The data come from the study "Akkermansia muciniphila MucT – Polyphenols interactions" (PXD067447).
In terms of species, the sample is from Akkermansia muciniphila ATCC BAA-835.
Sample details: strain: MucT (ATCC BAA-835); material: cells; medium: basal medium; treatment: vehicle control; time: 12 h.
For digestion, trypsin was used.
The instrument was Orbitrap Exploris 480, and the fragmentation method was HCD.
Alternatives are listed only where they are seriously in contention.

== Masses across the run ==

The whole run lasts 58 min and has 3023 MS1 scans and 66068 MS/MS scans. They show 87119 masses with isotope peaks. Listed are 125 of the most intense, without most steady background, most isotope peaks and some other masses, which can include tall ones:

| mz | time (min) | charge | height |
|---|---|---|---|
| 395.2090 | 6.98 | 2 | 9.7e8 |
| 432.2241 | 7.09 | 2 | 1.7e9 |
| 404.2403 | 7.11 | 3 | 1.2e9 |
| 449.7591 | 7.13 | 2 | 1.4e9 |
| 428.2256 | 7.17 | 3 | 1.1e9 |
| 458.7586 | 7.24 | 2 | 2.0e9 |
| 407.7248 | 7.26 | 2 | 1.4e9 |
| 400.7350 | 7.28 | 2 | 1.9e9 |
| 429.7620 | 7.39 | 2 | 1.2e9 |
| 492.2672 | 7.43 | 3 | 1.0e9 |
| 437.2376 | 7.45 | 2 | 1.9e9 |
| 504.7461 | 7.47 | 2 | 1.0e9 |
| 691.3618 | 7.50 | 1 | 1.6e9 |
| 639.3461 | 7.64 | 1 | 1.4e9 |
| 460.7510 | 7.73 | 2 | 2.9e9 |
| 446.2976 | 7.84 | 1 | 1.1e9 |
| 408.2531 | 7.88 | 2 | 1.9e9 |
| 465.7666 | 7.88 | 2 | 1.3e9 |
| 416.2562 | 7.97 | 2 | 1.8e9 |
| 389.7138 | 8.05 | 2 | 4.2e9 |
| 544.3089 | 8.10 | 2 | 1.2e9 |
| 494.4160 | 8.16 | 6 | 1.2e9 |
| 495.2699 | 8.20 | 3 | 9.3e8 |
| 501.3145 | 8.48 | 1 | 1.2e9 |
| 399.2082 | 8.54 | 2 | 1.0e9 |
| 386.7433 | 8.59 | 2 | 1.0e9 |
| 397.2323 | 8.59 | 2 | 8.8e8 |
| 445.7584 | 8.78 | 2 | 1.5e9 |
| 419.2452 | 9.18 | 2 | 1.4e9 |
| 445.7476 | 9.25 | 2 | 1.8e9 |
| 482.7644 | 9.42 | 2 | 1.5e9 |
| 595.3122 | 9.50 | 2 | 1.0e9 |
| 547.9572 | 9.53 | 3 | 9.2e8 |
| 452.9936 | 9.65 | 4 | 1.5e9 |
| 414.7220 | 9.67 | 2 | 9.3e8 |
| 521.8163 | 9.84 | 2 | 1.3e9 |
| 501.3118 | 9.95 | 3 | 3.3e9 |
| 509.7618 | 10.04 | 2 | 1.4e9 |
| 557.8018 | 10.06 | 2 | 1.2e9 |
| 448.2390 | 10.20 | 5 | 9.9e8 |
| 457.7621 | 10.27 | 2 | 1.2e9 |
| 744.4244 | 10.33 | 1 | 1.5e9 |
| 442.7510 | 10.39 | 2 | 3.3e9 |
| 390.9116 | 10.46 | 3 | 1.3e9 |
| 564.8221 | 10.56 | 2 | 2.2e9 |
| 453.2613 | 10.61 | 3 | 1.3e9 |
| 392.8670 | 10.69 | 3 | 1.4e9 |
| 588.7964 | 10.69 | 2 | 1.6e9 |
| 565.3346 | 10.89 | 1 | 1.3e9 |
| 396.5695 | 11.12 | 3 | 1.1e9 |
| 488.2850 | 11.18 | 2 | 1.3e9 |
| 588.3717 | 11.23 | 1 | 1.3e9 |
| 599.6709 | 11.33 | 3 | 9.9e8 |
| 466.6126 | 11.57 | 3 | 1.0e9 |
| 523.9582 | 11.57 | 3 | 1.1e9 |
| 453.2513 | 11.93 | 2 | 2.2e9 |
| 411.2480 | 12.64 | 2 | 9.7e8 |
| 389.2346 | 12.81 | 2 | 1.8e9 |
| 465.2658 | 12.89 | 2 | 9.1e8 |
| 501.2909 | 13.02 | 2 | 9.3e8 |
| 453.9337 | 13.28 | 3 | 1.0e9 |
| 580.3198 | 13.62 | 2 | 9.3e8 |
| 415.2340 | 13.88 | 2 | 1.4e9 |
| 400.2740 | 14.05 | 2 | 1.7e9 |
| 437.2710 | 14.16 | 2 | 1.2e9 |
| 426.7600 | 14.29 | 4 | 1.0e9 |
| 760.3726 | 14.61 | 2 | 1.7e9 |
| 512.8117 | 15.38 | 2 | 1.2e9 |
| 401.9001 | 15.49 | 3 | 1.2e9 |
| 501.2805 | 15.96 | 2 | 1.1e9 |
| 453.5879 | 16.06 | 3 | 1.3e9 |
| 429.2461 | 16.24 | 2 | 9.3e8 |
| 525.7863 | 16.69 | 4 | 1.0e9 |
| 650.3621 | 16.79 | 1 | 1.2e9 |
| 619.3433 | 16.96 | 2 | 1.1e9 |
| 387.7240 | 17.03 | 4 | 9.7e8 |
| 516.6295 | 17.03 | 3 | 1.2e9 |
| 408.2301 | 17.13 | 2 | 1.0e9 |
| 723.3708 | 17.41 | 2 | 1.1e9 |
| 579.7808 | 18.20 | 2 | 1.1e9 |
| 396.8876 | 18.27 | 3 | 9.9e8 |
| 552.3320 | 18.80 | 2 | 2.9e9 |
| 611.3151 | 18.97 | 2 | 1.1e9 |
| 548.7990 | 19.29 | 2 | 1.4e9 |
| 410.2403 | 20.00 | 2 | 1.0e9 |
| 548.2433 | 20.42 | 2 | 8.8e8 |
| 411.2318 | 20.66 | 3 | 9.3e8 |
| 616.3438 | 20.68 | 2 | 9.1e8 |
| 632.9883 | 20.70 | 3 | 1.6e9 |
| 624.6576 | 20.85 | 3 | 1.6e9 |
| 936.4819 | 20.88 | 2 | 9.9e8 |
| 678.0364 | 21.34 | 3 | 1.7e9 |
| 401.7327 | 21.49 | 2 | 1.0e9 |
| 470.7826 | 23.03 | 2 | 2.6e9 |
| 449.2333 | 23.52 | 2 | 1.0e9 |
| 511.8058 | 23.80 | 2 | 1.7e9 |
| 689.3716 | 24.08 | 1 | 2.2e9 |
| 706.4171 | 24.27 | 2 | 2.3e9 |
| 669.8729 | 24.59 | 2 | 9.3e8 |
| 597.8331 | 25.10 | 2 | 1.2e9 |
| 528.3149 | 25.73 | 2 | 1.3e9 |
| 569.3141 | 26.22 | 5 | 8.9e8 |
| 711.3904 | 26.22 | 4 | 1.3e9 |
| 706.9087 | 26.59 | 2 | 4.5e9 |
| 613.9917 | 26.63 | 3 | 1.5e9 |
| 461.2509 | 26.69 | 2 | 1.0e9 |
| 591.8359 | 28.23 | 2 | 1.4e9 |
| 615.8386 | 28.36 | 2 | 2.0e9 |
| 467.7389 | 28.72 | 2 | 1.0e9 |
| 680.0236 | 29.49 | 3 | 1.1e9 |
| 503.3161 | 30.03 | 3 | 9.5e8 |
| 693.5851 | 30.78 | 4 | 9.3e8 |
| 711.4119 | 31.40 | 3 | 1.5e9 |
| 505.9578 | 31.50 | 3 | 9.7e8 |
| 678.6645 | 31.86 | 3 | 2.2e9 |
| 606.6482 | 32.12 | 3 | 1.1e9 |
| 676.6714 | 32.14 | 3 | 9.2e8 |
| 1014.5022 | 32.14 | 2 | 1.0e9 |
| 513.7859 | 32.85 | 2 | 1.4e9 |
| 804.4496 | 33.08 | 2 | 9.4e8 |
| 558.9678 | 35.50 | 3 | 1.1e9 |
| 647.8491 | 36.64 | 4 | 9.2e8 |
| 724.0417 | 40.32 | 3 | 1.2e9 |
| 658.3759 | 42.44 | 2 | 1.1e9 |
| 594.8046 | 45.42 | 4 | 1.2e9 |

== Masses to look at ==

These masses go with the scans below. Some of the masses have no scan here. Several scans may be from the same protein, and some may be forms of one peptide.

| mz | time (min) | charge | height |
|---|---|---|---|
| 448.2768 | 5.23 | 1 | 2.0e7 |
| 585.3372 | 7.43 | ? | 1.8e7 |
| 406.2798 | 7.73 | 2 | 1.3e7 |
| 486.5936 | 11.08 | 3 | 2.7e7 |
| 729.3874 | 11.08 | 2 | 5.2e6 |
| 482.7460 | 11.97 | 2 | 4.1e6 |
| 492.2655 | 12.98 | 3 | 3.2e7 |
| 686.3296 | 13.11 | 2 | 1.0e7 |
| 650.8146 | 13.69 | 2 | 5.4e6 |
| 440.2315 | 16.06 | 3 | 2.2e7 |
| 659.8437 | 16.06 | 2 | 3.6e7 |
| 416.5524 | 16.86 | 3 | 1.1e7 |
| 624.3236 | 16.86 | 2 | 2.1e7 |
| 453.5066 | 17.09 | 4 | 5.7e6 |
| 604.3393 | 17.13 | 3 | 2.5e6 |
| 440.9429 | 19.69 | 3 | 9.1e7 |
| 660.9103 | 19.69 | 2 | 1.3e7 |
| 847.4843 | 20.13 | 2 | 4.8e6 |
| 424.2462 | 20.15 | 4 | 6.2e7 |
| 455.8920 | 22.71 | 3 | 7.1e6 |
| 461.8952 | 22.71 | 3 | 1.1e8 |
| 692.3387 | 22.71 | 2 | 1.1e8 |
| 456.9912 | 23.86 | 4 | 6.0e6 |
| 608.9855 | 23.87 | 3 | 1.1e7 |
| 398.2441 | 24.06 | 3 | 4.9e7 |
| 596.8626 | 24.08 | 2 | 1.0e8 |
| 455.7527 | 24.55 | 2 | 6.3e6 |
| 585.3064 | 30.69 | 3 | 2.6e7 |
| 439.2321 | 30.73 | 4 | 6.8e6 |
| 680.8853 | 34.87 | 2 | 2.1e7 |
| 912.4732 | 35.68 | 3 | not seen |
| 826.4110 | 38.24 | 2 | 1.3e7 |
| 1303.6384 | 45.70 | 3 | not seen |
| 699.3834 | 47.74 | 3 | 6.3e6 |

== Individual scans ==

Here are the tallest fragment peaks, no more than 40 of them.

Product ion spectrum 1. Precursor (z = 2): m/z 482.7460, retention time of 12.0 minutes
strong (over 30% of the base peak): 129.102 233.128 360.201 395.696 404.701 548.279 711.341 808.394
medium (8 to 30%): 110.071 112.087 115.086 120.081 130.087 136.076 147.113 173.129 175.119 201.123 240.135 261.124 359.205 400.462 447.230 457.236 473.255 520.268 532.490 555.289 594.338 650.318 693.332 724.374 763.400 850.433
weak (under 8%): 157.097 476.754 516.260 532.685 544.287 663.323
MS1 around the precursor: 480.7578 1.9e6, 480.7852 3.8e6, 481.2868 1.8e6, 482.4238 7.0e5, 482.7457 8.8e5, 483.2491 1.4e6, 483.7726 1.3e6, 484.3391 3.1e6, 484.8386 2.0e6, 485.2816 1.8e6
Sequence: GVPYTGAGSR
Match confidence: near certain
Ions assigned: 175.119 y1, 447.230 y5, 548.279 y6, 711.341 y7, 808.394 y8, 404.701 y8++, 157.097 b2, 693.332 y7-H2O, 395.696 y8-H2O++, 129.102 a2, 233.128 int. PY-CO, 261.124 int. PY, 112.087 immonium R-NH3, 136.076 immonium Y

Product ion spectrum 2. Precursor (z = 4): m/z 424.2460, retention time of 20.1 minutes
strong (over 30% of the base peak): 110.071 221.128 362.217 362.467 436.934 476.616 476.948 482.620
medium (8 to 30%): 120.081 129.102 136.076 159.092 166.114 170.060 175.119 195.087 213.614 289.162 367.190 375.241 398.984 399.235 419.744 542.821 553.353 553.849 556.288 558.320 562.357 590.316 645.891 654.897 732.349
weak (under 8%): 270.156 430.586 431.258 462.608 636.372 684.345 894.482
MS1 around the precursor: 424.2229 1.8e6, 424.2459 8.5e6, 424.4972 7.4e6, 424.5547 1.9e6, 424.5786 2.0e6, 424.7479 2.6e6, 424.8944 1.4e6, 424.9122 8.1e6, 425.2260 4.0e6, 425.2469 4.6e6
Sequence: TFHGQPLRVLVDRR
Match confidence: very likely
Ions assigned: 175.119 y1, 166.114 y2++, 562.357 y9++, 375.241 y9+++, 654.897 y11++, 436.934 y11+++, 482.620 y12+++, 362.217 y12++++, 398.984 y13++++, 553.353 y9-H2O++, 553.849 y9-NH3++, 645.891 y11-H2O++, 221.128 a2, 419.744 precursor-H2O++++, 195.087 int. HG, 110.071 immonium H, 120.081 immonium F, 362.467 y12++++ isotope, 399.235 y13++++ isotope

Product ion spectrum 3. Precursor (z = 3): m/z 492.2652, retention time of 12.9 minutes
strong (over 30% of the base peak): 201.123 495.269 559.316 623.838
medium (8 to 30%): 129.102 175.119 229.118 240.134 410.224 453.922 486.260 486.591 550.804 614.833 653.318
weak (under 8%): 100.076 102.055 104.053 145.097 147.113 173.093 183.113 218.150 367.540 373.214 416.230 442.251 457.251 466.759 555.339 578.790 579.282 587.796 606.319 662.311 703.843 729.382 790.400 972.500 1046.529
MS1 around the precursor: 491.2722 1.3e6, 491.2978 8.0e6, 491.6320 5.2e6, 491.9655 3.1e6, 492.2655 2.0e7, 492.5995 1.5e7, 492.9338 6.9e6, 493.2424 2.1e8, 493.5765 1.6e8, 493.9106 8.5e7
Sequence: DLEKGSVC[Propionamide]LQRR
Match confidence: likely
Ions assigned: 175.119 y1, 466.759 y7++, 495.269 y8++, 559.316 y9++, 373.214 y9+++, 623.838 y10++, 416.230 y10+++, 453.922 y11+++, 229.118 b2, 486.260 b4, 729.382 b7, 442.251 y3-NH3, 555.339 y4-NH3, 972.500 y8-NH3, 550.804 y9-NH3++, 614.833 y10-H2O++, 201.123 a2, 486.591 precursor-NH3+++, 102.055 immonium E

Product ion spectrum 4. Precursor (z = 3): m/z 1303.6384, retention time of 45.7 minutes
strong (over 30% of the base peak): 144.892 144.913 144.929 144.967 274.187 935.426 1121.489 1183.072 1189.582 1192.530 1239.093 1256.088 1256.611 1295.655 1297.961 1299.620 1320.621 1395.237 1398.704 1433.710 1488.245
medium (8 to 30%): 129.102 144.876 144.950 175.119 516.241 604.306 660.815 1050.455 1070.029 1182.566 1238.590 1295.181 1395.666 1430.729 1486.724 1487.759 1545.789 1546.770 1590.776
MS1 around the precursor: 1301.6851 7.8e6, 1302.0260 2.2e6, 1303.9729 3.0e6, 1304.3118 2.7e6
Sequence: SQQTAITPTRAQDFPEWYQQVIKAADMAENSEVR
Match confidence: very likely
Ions assigned: 175.119 y1, 274.187 y2, 604.306 y5, 935.426 y8, 1050.455 y9, 1121.489 y10, 1192.530 y11, 1320.621 y12, 660.815 y12++, 1433.710 y13, 1182.566 y20++, 1256.088 y21++, 516.241 b5, 1398.704 b13, 1238.590 b21++, 1487.759 b26++, 1297.961 precursor-NH3+++, 1183.072 y20++ isotope, 1239.093 b21++ isotope

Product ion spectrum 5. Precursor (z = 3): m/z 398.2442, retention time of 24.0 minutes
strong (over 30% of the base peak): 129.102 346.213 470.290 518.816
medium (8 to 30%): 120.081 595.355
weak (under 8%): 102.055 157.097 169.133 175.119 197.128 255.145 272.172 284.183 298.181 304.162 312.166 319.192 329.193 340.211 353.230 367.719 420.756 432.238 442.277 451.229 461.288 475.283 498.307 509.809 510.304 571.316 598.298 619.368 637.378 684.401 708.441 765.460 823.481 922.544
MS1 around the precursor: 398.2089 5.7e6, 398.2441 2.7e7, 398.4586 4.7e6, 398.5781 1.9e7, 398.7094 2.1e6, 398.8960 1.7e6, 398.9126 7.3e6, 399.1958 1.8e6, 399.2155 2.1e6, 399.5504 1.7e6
Sequence: GVPVRLEIGPR
Match confidence: near certain
Ions assigned: 175.119 y1, 272.172 y2, 329.193 y3, 442.277 y4, 571.316 y5, 684.401 y6, 420.756 y7++, 470.290 y8++, 518.816 y9++, 346.213 y9+++, 157.097 b2, 509.809 b10++, 255.145 y2-NH3, 312.166 y3-NH3, 823.481 y7-NH3, 922.544 y8-NH3, 510.304 y9-NH3++, 129.102 a2, 169.133 int. VP-CO, 197.128 int. VP, 353.230 int. PVR, 595.355 int. PVRLE, 708.441 int. PVRLEI, 102.055 immonium E

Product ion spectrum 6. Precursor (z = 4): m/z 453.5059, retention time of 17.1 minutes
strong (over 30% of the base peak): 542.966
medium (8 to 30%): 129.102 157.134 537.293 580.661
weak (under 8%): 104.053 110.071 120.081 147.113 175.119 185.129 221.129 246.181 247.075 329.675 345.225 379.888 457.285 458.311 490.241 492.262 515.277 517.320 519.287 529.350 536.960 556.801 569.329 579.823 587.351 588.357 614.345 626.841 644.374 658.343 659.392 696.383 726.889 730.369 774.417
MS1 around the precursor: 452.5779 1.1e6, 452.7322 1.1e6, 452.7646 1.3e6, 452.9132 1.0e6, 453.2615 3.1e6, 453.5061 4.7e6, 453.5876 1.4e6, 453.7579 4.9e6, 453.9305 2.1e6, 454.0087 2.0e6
Sequence: AIAFRDSHIRPASTLR
Match confidence: near certain
Ions assigned: 175.119 y1, 644.374 y6, 457.285 y8++, 569.329 y10++, 379.888 y10+++, 626.841 y11++, 519.287 y13+++, 542.966 y14+++, 580.661 y15+++, 185.129 b2, 696.383 y12-NH3++, 157.134 a2, 490.241 int. AFRD, 110.071 immonium H, 120.081 immonium F

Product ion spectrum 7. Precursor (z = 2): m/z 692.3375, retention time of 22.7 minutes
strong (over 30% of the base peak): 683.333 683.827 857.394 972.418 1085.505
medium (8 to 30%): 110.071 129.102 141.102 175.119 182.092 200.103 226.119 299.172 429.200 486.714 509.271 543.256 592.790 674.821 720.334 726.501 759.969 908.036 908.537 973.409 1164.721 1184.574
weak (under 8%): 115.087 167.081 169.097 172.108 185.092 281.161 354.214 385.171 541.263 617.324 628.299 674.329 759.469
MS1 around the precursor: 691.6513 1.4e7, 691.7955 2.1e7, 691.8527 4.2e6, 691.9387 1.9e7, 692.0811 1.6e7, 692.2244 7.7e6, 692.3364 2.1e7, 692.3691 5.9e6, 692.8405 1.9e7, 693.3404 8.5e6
Sequence: QAVLDHCEELAR
Match confidence: near certain
Ions assigned: 175.119 y1, 617.324 y5, 720.334 y6, 857.394 y7, 429.200 y7++, 972.418 y8, 486.714 y8++, 1085.505 y9, 543.256 y9++, 1184.574 y10, 592.790 y10++, 200.103 b2, 299.172 b3, 182.092 b2-H2O, 281.161 b3-H2O, 509.271 b5-H2O, 172.108 a2, 683.333 precursor-H2O++, 683.827 precursor-NH3++, 110.071 immonium H

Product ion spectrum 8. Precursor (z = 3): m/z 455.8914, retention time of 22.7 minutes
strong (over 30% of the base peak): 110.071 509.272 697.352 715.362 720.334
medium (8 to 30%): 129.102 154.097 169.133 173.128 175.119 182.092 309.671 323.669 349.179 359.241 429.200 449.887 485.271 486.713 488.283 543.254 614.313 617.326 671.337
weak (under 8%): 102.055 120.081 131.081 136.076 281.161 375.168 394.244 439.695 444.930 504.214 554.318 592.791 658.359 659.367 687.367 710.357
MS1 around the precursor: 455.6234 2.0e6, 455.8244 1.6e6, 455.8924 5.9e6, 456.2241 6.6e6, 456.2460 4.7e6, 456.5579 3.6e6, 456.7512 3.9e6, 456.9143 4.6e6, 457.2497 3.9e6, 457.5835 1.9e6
Sequence: unassigned

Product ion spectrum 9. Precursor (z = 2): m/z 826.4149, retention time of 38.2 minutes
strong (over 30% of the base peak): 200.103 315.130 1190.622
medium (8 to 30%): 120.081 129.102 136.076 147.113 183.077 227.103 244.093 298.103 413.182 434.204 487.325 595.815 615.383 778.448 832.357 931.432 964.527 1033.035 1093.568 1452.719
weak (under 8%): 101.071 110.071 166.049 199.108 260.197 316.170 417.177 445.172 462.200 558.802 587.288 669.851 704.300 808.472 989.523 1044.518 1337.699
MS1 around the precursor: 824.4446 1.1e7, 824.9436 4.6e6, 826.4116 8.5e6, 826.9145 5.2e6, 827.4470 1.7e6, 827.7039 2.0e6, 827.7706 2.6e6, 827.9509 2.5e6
Sequence: AQDFPEWYQQVIK
Match confidence: near certain
Ions assigned: 147.113 y1, 260.197 y2, 487.325 y4, 615.383 y5, 778.448 y6, 964.527 y7, 1093.568 y8, 1190.622 y9, 595.815 y9++, 1337.699 y10, 1452.719 y11, 200.103 b2, 315.130 b3, 462.200 b4, 129.102 y1-H2O, 183.077 b2-NH3, 298.103 b3-NH3, 445.172 b4-NH3, 434.204 a4, 199.108 int. PE-CO, 227.103 int. PE, 244.093 int. QD, 413.182 int. PEW, 704.300 int. PEWYQ, 101.071 immonium Q, 120.081 immonium F, 136.076 immonium Y

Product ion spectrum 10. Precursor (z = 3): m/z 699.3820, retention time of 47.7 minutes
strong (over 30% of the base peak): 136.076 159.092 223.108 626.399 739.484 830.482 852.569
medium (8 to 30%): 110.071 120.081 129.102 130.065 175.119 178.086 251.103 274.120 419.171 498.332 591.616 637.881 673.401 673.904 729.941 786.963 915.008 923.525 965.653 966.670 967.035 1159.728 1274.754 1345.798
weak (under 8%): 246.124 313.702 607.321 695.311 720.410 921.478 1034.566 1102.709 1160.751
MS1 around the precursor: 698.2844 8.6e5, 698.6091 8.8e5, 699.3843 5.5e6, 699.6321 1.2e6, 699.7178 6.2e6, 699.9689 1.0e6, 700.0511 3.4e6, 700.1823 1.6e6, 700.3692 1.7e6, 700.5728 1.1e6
Sequence: YSWSNLADGHLLLPLLQR
Match confidence: near certain
Ions assigned: 175.119 y1, 626.399 y5, 313.702 y5++, 739.484 y6, 852.569 y7, 965.653 y8, 1102.709 y9, 1159.728 y10, 1274.754 y11, 637.881 y11++, 1345.798 y12, 673.401 y12++, 729.941 y13++, 786.963 y14++, 830.482 y15++, 923.525 y16++, 967.035 y17++, 251.103 b2, 915.008 y16-NH3++, 419.171 b3-H2O, 223.108 a2, 246.124 int. SW-CO, 274.120 int. SW, 110.071 immonium H, 136.076 immonium Y, 159.092 immonium W, 673.904 y12++ isotope

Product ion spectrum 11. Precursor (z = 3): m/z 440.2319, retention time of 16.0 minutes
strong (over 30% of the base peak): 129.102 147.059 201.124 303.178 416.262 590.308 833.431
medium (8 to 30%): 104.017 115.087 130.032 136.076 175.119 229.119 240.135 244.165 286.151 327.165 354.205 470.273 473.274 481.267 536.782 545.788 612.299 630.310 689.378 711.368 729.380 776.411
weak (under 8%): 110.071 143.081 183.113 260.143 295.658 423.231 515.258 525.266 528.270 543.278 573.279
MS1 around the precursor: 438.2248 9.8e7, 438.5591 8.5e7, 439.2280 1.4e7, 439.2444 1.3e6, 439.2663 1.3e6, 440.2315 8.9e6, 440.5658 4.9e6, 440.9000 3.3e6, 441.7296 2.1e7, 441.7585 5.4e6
Sequence: DLEKGSVC[Propionamide]LQR
Match confidence: very likely
Ions assigned: 175.119 y1, 303.178 y2, 416.262 y3, 590.308 y4, 295.658 y4++, 689.378 y5, 776.411 y6, 833.431 y7, 481.267 y8++, 545.788 y9++, 229.119 b2, 543.278 b5, 630.310 b6, 729.380 b7, 286.151 y2-NH3, 573.279 y4-NH3, 536.782 y9-H2O++, 525.266 b5-H2O, 612.299 b6-H2O, 711.368 b7-H2O, 201.124 a2

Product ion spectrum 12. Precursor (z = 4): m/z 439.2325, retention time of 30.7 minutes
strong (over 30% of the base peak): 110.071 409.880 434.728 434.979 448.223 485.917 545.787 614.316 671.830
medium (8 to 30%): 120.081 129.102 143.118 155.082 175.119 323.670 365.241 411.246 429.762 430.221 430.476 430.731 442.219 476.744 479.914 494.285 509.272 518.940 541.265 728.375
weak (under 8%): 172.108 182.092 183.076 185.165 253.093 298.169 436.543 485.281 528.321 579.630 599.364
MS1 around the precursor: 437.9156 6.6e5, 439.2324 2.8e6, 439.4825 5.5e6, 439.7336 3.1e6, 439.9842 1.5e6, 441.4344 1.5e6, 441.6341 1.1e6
Against scan 7, the neutral mass is about 370.24 Da heavier. The peaks in common include that scan's y1. Shifted by that mass, divided by the ion's charge: scan 7's y7++ to 614.316 (y10++ here), y8++ to 671.830 (y11++ here), y9++ to 728.375 (y12++ here).
Sequence: QAVLDHCEELARTLR
Match confidence: near certain
Ions assigned: 175.119 y1, 365.241 y6++, 429.762 y7++, 494.285 y8++, 545.787 y9++, 614.316 y10++, 409.880 y10+++, 671.830 y11++, 448.223 y11+++, 728.375 y12++, 485.917 y12+++, 518.940 y13+++, 528.321 y4-NH3, 599.364 y5-NH3, 485.281 y8-H2O++, 182.092 b2-H2O, 183.076 b2-NH3, 509.272 b5-H2O, 323.670 b6-H2O++, 172.108 a2, 434.728 precursor-H2O++++, 434.979 precursor-NH3++++, 253.093 int. DH, 110.071 immonium H

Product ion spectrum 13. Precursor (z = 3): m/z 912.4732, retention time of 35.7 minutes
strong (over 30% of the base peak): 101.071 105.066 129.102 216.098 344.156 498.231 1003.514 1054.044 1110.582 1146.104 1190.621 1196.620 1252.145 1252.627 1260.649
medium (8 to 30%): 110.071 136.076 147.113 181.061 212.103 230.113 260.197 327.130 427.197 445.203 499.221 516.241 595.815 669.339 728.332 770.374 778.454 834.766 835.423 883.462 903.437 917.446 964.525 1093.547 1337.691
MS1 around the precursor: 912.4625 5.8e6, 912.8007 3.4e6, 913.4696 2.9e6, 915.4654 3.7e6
Against scan 9, the neutral mass is about 1083.58 Da heavier. Shared peaks include scan 9's y1, y2, y6, y7, y9, y9++ and y10.
Sequence: SQQTAITPTRAQDFPEWYQQVIK
Match confidence: very likely
Ions assigned: 147.113 y1, 260.197 y2, 778.454 y6, 964.525 y7, 1190.621 y9, 595.815 y9++, 1337.691 y10, 1003.514 y16++, 1054.044 y17++, 1110.582 y18++, 1146.104 y19++, 1196.620 y20++, 1260.649 y21++, 216.098 b2, 344.156 b3, 445.203 b4, 516.241 b5, 129.102 y1-H2O, 1252.145 y21-NH3++, 327.130 b3-NH3, 427.197 b4-H2O, 498.231 b5-H2O, 499.221 b5-NH3, 212.103 int. QT-H2O, 230.113 int. QT, 101.071 immonium Q, 136.076 immonium Y

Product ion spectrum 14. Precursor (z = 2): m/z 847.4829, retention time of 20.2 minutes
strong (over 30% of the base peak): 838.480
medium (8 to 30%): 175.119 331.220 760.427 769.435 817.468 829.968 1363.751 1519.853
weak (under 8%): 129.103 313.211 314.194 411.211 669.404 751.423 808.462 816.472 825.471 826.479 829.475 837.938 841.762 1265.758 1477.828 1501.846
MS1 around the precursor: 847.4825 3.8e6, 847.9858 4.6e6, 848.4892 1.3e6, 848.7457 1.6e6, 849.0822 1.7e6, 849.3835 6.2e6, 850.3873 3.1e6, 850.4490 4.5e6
Sequence: TFHGQPLRVLVDRR
Match confidence: toss-up
Ions assigned: 175.119 y1, 331.220 y2, 1363.751 b12, 1519.853 b13, 760.427 b13++, 313.211 y2-H2O, 314.194 y2-NH3, 1501.846 b13-H2O, 751.423 b13-H2O++, 838.480 precursor-H2O++

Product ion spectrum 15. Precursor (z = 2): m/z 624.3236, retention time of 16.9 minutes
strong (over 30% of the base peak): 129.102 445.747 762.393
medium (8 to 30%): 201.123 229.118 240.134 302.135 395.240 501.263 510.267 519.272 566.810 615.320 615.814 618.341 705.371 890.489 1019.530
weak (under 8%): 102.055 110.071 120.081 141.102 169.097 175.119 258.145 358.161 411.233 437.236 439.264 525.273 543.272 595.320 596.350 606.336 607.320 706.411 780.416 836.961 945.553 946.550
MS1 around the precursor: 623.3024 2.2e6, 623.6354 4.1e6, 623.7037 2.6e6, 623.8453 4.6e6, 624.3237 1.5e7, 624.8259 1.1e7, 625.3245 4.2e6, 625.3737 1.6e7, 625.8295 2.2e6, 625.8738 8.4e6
Relative to scan 11, the neutral mass is about 71.04 Da lighter. The peaks in common include scan 11's b2, b5 and y1. Shifted by that mass, divided by the ion's charge: scan 11's y4 to 519.272, y5 to 618.341, y6 to 705.371, y7 to 762.393, y8++ to 445.747.
Sequence: DLEKGSVCLQR
Match confidence: near certain
Ions assigned: 175.119 y1, 519.272 y4, 618.341 y5, 705.371 y6, 762.393 y7, 890.489 y8, 445.747 y8++, 1019.530 y9, 510.267 y9++, 566.810 y10++, 229.118 b2, 358.161 b3, 543.272 b5, 437.236 y8-NH3++, 501.263 y9-H2O++, 201.123 a2, 615.320 precursor-H2O++, 615.814 precursor-NH3++, 240.134 int. EK-H2O, 258.145 int. EK, 102.055 immonium E

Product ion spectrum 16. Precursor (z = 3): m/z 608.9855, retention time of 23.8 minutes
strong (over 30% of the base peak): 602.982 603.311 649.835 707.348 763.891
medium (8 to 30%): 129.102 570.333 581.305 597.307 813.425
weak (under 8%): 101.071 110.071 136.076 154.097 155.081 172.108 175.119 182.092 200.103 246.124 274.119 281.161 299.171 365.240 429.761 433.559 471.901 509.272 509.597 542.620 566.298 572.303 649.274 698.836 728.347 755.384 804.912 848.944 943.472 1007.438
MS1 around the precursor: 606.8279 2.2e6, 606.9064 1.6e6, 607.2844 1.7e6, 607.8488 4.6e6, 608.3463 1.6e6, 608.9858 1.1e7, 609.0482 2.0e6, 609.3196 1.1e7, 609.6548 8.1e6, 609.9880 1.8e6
Relative to scan 12, this peptide measures about 71.03 Da heavier. Recurring here: scan 12's y1, y6++ and y7++. Shifted by that mass, divided by the ion's charge: that scan's y9++ to 581.305, y10++ to 649.835, y11++ to 707.348, y12++ to 763.891, y12+++ to 509.597.
Sequence: QAVLDHC[Propionamide]EELARTLR
Match confidence: likely
Ions assigned: 175.119 y1, 365.240 y6++, 429.761 y7++, 581.305 y9++, 649.835 y10++, 707.348 y11++, 763.891 y12++, 509.597 y12+++, 813.425 y13++, 542.620 y13+++, 848.944 y14++, 566.298 y14+++, 200.103 b2, 299.171 b3, 572.303 y9-H2O++, 698.836 y11-NH3++, 755.384 y12-NH3++, 804.912 y13-NH3++, 182.092 b2-H2O, 281.161 b3-H2O, 509.272 b5-H2O, 101.071 a1, 172.108 a2, 602.982 precursor-H2O+++, 603.311 precursor-NH3+++, 110.071 immonium H

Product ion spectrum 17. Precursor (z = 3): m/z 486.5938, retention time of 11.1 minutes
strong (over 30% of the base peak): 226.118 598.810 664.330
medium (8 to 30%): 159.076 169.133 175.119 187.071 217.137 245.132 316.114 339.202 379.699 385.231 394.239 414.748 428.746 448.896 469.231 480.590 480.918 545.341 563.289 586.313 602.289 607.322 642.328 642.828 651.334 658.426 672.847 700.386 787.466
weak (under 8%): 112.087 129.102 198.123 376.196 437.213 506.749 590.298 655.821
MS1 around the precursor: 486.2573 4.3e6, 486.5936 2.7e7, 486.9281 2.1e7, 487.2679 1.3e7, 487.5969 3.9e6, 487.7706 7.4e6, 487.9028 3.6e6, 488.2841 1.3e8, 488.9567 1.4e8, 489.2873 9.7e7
Sequence: IMALRDRPESNR
Match confidence: near certain
Ions assigned: 175.119 y1, 376.196 y3, 602.289 y5, 379.699 y6++, 437.213 y7++, 607.322 y10++, 672.847 y11++, 448.896 y11+++, 245.132 b2, 700.386 b6, 428.746 b7++, 642.328 b11++, 506.749 y8-NH3++, 563.289 y9-NH3++, 598.810 y10-NH3++, 664.330 y11-NH3++, 217.137 a2, 480.590 precursor-H2O+++, 480.918 precursor-NH3+++, 112.087 immonium R-NH3

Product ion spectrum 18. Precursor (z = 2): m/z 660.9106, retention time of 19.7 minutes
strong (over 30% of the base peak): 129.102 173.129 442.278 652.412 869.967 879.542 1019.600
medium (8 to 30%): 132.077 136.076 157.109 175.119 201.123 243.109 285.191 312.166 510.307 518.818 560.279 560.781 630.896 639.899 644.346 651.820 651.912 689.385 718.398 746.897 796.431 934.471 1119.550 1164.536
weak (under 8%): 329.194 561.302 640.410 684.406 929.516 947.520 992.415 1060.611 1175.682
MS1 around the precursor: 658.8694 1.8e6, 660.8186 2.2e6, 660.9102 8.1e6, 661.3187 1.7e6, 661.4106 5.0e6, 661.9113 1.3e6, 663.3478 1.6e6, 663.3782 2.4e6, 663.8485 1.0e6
Against scan 5, this peptide measures about 128.10 Da heavier. Shared peaks include that scan's y1, y3, y4, y6 and y9++. Shifted by that mass: that scan's b2 to 285.191 (b3 here).
Sequence: KGVPVRLEIGPR
Match confidence: very likely
Ions assigned: 175.119 y1, 329.194 y3, 442.278 y4, 684.406 y6, 518.818 y9++, 285.191 b3, 879.542 b8, 157.109 y1-H2O, 312.166 y3-NH3, 1019.600 y9-NH3, 510.307 y9-NH3++, 1175.682 y11-NH3

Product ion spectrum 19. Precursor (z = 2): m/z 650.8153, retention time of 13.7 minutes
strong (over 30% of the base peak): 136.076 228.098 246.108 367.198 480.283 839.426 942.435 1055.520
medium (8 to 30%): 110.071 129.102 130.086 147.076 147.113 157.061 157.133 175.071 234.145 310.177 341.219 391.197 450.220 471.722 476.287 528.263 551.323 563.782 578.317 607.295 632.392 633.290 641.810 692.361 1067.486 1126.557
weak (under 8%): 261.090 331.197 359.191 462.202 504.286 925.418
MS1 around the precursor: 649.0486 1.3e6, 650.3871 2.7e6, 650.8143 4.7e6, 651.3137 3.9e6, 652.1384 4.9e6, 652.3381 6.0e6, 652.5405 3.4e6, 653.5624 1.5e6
Sequence: SSALCFNKSESK
Match confidence: near certain
Ions assigned: 147.113 y1, 234.145 y2, 450.220 y4, 578.317 y5, 692.361 y6, 839.426 y7, 942.435 y8, 471.722 y8++, 1055.520 y9, 528.263 y9++, 1126.557 y10, 563.782 y10++, 607.295 y11++, 175.071 b2, 246.108 b3, 359.191 b4, 462.202 b5, 1067.486 b10, 129.102 y1-H2O, 130.086 y1-NH3, 157.061 b2-H2O, 228.098 b3-H2O, 147.076 a2, 331.197 a4, 641.810 precursor-H2O++

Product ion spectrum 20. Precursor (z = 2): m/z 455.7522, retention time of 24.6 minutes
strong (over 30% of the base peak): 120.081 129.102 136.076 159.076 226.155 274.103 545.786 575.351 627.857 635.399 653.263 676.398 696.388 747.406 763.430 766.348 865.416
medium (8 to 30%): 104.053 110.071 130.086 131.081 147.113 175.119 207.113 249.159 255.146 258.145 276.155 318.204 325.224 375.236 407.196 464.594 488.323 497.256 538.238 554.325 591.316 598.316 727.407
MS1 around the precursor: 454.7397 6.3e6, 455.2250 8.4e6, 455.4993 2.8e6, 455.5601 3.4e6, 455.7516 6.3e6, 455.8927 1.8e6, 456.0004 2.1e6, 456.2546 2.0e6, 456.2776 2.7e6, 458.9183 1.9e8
Sequence: FSTSISLR
Match confidence: near certain
Ions assigned: 175.119 y1, 375.236 y3, 488.323 y4, 575.351 y5, 676.398 y6, 763.430 y7, 207.113 a2, 120.081 immonium F
Probable co-eluting peptide: TGDPKVLDMMEK, 3+, precursor 455.23. Ions: 147.113 y1, 159.076 b2, 274.103 b3, 276.155 y2, 407.196 y3, 538.238 y4, 598.316 b6, 653.263 y5, 766.348 y6, 865.416 y7

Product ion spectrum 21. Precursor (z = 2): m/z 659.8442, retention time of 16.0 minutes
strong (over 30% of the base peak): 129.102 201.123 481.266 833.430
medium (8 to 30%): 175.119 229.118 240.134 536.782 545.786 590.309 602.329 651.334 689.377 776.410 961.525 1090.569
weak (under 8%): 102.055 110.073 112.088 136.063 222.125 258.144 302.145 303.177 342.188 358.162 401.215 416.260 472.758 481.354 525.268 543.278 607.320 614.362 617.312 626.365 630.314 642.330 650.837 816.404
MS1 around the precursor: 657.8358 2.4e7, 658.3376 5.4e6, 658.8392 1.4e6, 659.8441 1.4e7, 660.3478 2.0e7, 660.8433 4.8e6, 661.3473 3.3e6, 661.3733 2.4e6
Same neutral mass as scan 11, in a different charge state and at about the same time. Recurring here: scan 11's y2, y3, y4, y5, y6, y7, y8++ and y9++.
Sequence: DLEKGSVC[Propionamide]LQR
Match confidence: very likely
Ions assigned: 175.119 y1, 303.177 y2, 416.260 y3, 590.309 y4, 689.377 y5, 776.410 y6, 833.430 y7, 961.525 y8, 481.266 y8++, 1090.569 y9, 545.786 y9++, 602.329 y10++, 229.118 b2, 358.162 b3, 543.278 b5, 630.314 b6, 816.404 y7-NH3, 472.758 y8-NH3++, 536.782 y9-H2O++, 525.268 b5-H2O, 201.123 a2, 650.837 precursor-H2O++, 651.334 precursor-NH3++, 240.134 int. EK-H2O, 258.144 int. EK, 102.055 immonium E, 112.088 immonium R-NH3

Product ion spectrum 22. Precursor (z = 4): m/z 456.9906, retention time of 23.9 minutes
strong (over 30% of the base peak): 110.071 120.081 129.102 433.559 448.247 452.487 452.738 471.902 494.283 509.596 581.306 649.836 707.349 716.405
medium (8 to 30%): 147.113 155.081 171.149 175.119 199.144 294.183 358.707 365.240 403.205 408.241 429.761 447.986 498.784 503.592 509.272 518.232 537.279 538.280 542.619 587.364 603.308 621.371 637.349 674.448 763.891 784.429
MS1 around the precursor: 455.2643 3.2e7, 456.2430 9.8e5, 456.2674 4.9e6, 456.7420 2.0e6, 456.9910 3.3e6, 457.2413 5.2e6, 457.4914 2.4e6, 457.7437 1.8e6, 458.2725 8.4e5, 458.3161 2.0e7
Against scan 12, this peptide measures about 71.03 Da heavier. Shared peaks include that scan's y1, y6++, y7++ and y8++. Moved by the same mass, divided by the ion's charge: that scan's y9++ to 581.306, y10++ to 649.836, y10+++ to 433.559, y11++ to 707.349, y11+++ to 471.902.
Sequence: QAVLDHC[Propionamide]EELARTLR
Match confidence: very likely
Ions assigned: 175.119 y1, 365.240 y6++, 429.761 y7++, 494.283 y8++, 581.306 y9++, 649.836 y10++, 433.559 y10+++, 707.349 y11++, 471.902 y11+++, 763.891 y12++, 509.596 y12+++, 542.619 y13+++, 509.272 b5-H2O, 452.487 precursor-H2O++++, 452.738 precursor-NH3++++, 110.071 immonium H

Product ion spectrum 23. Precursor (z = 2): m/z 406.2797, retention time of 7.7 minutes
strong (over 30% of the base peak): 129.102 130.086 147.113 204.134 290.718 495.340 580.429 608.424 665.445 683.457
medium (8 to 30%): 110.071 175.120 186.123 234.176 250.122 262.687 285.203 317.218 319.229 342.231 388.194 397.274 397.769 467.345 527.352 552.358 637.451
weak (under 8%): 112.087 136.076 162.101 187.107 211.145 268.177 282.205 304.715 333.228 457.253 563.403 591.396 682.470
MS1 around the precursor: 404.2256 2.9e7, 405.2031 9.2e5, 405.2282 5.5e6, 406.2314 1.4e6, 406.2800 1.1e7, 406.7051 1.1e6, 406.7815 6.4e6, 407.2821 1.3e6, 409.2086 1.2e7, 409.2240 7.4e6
Sequence: RKPLLGK
Match confidence: very likely
Ions assigned: 147.113 y1, 204.134 y2, 317.218 y3, 527.352 y5, 285.203 b2, 495.340 b4, 608.424 b5, 304.715 b5++, 665.445 b6, 333.228 b6++, 129.102 y1-H2O, 130.086 y1-NH3, 186.123 y2-H2O, 187.107 y2-NH3, 268.177 b2-NH3, 591.396 b5-NH3, 467.345 a4, 580.429 a5, 637.451 a6, 397.274 precursor-H2O++, 397.769 precursor-NH3++, 211.145 int. PL, 112.087 immonium R-NH3

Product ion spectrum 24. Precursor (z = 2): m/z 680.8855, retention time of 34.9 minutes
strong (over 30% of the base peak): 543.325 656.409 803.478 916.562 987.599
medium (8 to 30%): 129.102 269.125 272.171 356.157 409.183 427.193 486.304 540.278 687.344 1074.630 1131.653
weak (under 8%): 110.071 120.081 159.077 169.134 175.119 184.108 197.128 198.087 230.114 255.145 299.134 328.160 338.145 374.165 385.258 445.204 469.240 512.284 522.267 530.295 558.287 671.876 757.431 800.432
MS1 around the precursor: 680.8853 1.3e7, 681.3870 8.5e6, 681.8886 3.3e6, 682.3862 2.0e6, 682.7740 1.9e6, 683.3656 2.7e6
Sequence: AGTGSALFLGTLPR
Match confidence: near certain
Ions assigned: 175.119 y1, 272.171 y2, 385.258 y3, 486.304 y4, 543.325 y5, 656.409 y6, 803.478 y7, 916.562 y8, 987.599 y9, 1074.630 y10, 1131.653 y11, 230.114 b3, 374.165 b5, 445.204 b6, 558.287 b7, 255.145 y2-NH3, 269.125 b4-H2O, 356.157 b5-H2O, 427.193 b6-H2O, 540.278 b7-H2O, 687.344 b8-H2O, 800.432 b9-H2O, 530.295 a7, 671.876 precursor-H2O++, 159.077 int. GT, 120.081 immonium F

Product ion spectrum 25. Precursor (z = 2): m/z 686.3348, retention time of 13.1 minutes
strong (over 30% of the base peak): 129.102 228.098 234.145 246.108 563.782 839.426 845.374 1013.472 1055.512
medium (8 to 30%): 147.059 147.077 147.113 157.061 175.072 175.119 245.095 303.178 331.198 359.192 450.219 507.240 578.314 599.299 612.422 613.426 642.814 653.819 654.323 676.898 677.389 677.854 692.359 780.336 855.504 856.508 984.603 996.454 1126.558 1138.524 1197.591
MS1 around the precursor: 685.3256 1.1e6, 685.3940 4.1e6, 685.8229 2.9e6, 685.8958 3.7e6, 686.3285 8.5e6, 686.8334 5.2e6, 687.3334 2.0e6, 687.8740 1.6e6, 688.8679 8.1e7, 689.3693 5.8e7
Compared with scan 19, this peptide measures about 71.04 Da heavier. The peaks in common include that scan's b3, b4, y1, y2, y4, y5, y6 and y7. Moved by the same mass, divided by the ion's charge: scan 19's b10 to 1138.524, y8 to 1013.472, y8++ to 507.240, y9 to 1126.558, y9++ to 563.782.
Sequence: SSALC[Propionamide]FNKSESK
Match confidence: very likely
Ions assigned: 147.113 y1, 234.145 y2, 450.219 y4, 578.314 y5, 692.359 y6, 839.426 y7, 1013.472 y8, 507.240 y8++, 1126.558 y9, 563.782 y9++, 1197.591 y10, 599.299 y10++, 642.814 y11++, 175.072 b2, 246.108 b3, 359.192 b4, 1138.524 b10, 129.102 y1-H2O, 996.454 y8-NH3, 157.061 b2-H2O, 228.098 b3-H2O, 147.077 a2, 331.198 a4

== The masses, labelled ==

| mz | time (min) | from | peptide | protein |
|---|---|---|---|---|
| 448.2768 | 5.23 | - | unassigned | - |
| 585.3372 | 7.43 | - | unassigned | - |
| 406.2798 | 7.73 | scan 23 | RKPLLGK | Conserved hypothetical membrane protein (B2ULT5) |
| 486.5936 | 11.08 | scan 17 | IMALRDRPESNR | Conserved hypothetical membrane protein (B2ULT5) |
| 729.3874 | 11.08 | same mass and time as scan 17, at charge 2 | IMALRDRPESNR | Conserved hypothetical membrane protein (B2ULT5) |
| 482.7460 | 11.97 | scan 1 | GVPYTGAGSR | ddl |
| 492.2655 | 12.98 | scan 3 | DLEKGSVC[Propionamide]LQRR (uncertain) | proS, if the peptide is right |
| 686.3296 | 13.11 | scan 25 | SSALC[Propionamide]FNKSESK | ddl |
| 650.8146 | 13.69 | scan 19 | SSALCFNKSESK | ddl |
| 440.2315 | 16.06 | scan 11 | DLEKGSVC[Propionamide]LQR | proS |
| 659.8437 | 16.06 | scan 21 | DLEKGSVC[Propionamide]LQR | proS |
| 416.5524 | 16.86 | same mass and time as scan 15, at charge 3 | DLEKGSVCLQR | proS |
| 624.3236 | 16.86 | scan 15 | DLEKGSVCLQR | proS |
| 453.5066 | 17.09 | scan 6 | AIAFRDSHIRPASTLR | proS |
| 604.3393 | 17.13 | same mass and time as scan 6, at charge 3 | AIAFRDSHIRPASTLR | proS |
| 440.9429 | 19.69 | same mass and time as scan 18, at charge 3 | KGVPVRLEIGPR | proS |
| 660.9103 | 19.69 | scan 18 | KGVPVRLEIGPR | proS |
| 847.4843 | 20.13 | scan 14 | TFHGQPLRVLVDRR (uncertain) | proS, if the peptide is right |
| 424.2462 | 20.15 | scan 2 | TFHGQPLRVLVDRR | proS |
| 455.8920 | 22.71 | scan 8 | unassigned | - |
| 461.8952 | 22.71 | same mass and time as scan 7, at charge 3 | QAVLDHCEELAR | proS |
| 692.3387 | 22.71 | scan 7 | QAVLDHCEELAR | proS |
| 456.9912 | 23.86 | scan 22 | QAVLDHC[Propionamide]EELARTLR | proS |
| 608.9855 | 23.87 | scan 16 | QAVLDHC[Propionamide]EELARTLR (uncertain) | proS, if the peptide is right |
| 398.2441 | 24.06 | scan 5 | GVPVRLEIGPR | proS |
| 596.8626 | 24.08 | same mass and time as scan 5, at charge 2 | GVPVRLEIGPR | proS |
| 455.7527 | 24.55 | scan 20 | FSTSISLR | Conserved hypothetical membrane protein (B2ULT5) |
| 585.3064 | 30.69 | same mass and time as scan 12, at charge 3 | QAVLDHCEELARTLR | proS |
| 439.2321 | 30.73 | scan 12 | QAVLDHCEELARTLR | proS |
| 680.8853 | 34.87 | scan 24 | AGTGSALFLGTLPR | Conserved hypothetical membrane protein (B2ULT5) |
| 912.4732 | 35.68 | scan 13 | SQQTAITPTRAQDFPEWYQQVIK | proS |
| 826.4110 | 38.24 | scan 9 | AQDFPEWYQQVIK | proS |
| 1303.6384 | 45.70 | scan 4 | SQQTAITPTRAQDFPEWYQQVIKAADMAENSEVR | proS |
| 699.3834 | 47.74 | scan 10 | YSWSNLADGHLLLPLLQR | Conserved hypothetical membrane protein (B2ULT5) |

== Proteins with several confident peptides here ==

- Scans 1, 19 and 25: 2 peptides of D-alanine--D-alanine ligase (ddl, B2UPW3). These scans cover residues 84-105 of its 311 residues.
- Scans 2, 4, 5, 6, 7, 9, 11, 12, 13, 15, 18, 21 and 22: 10 peptides of Proline--tRNA ligase (proS, B2UL92). These scans cover residues 2-35, 320-334, 337-350, 364-386 and 421-436 of its 506 residues. Scans 3, 14 and 16 may belong here too.
- Scans 10, 17, 20, 23 and 24: 5 peptides of Conserved hypothetical membrane protein (Amuc_0135, B2ULT5). These scans cover residues 223-234, 467-473, 492-523 and 532-539 of its 660 residues.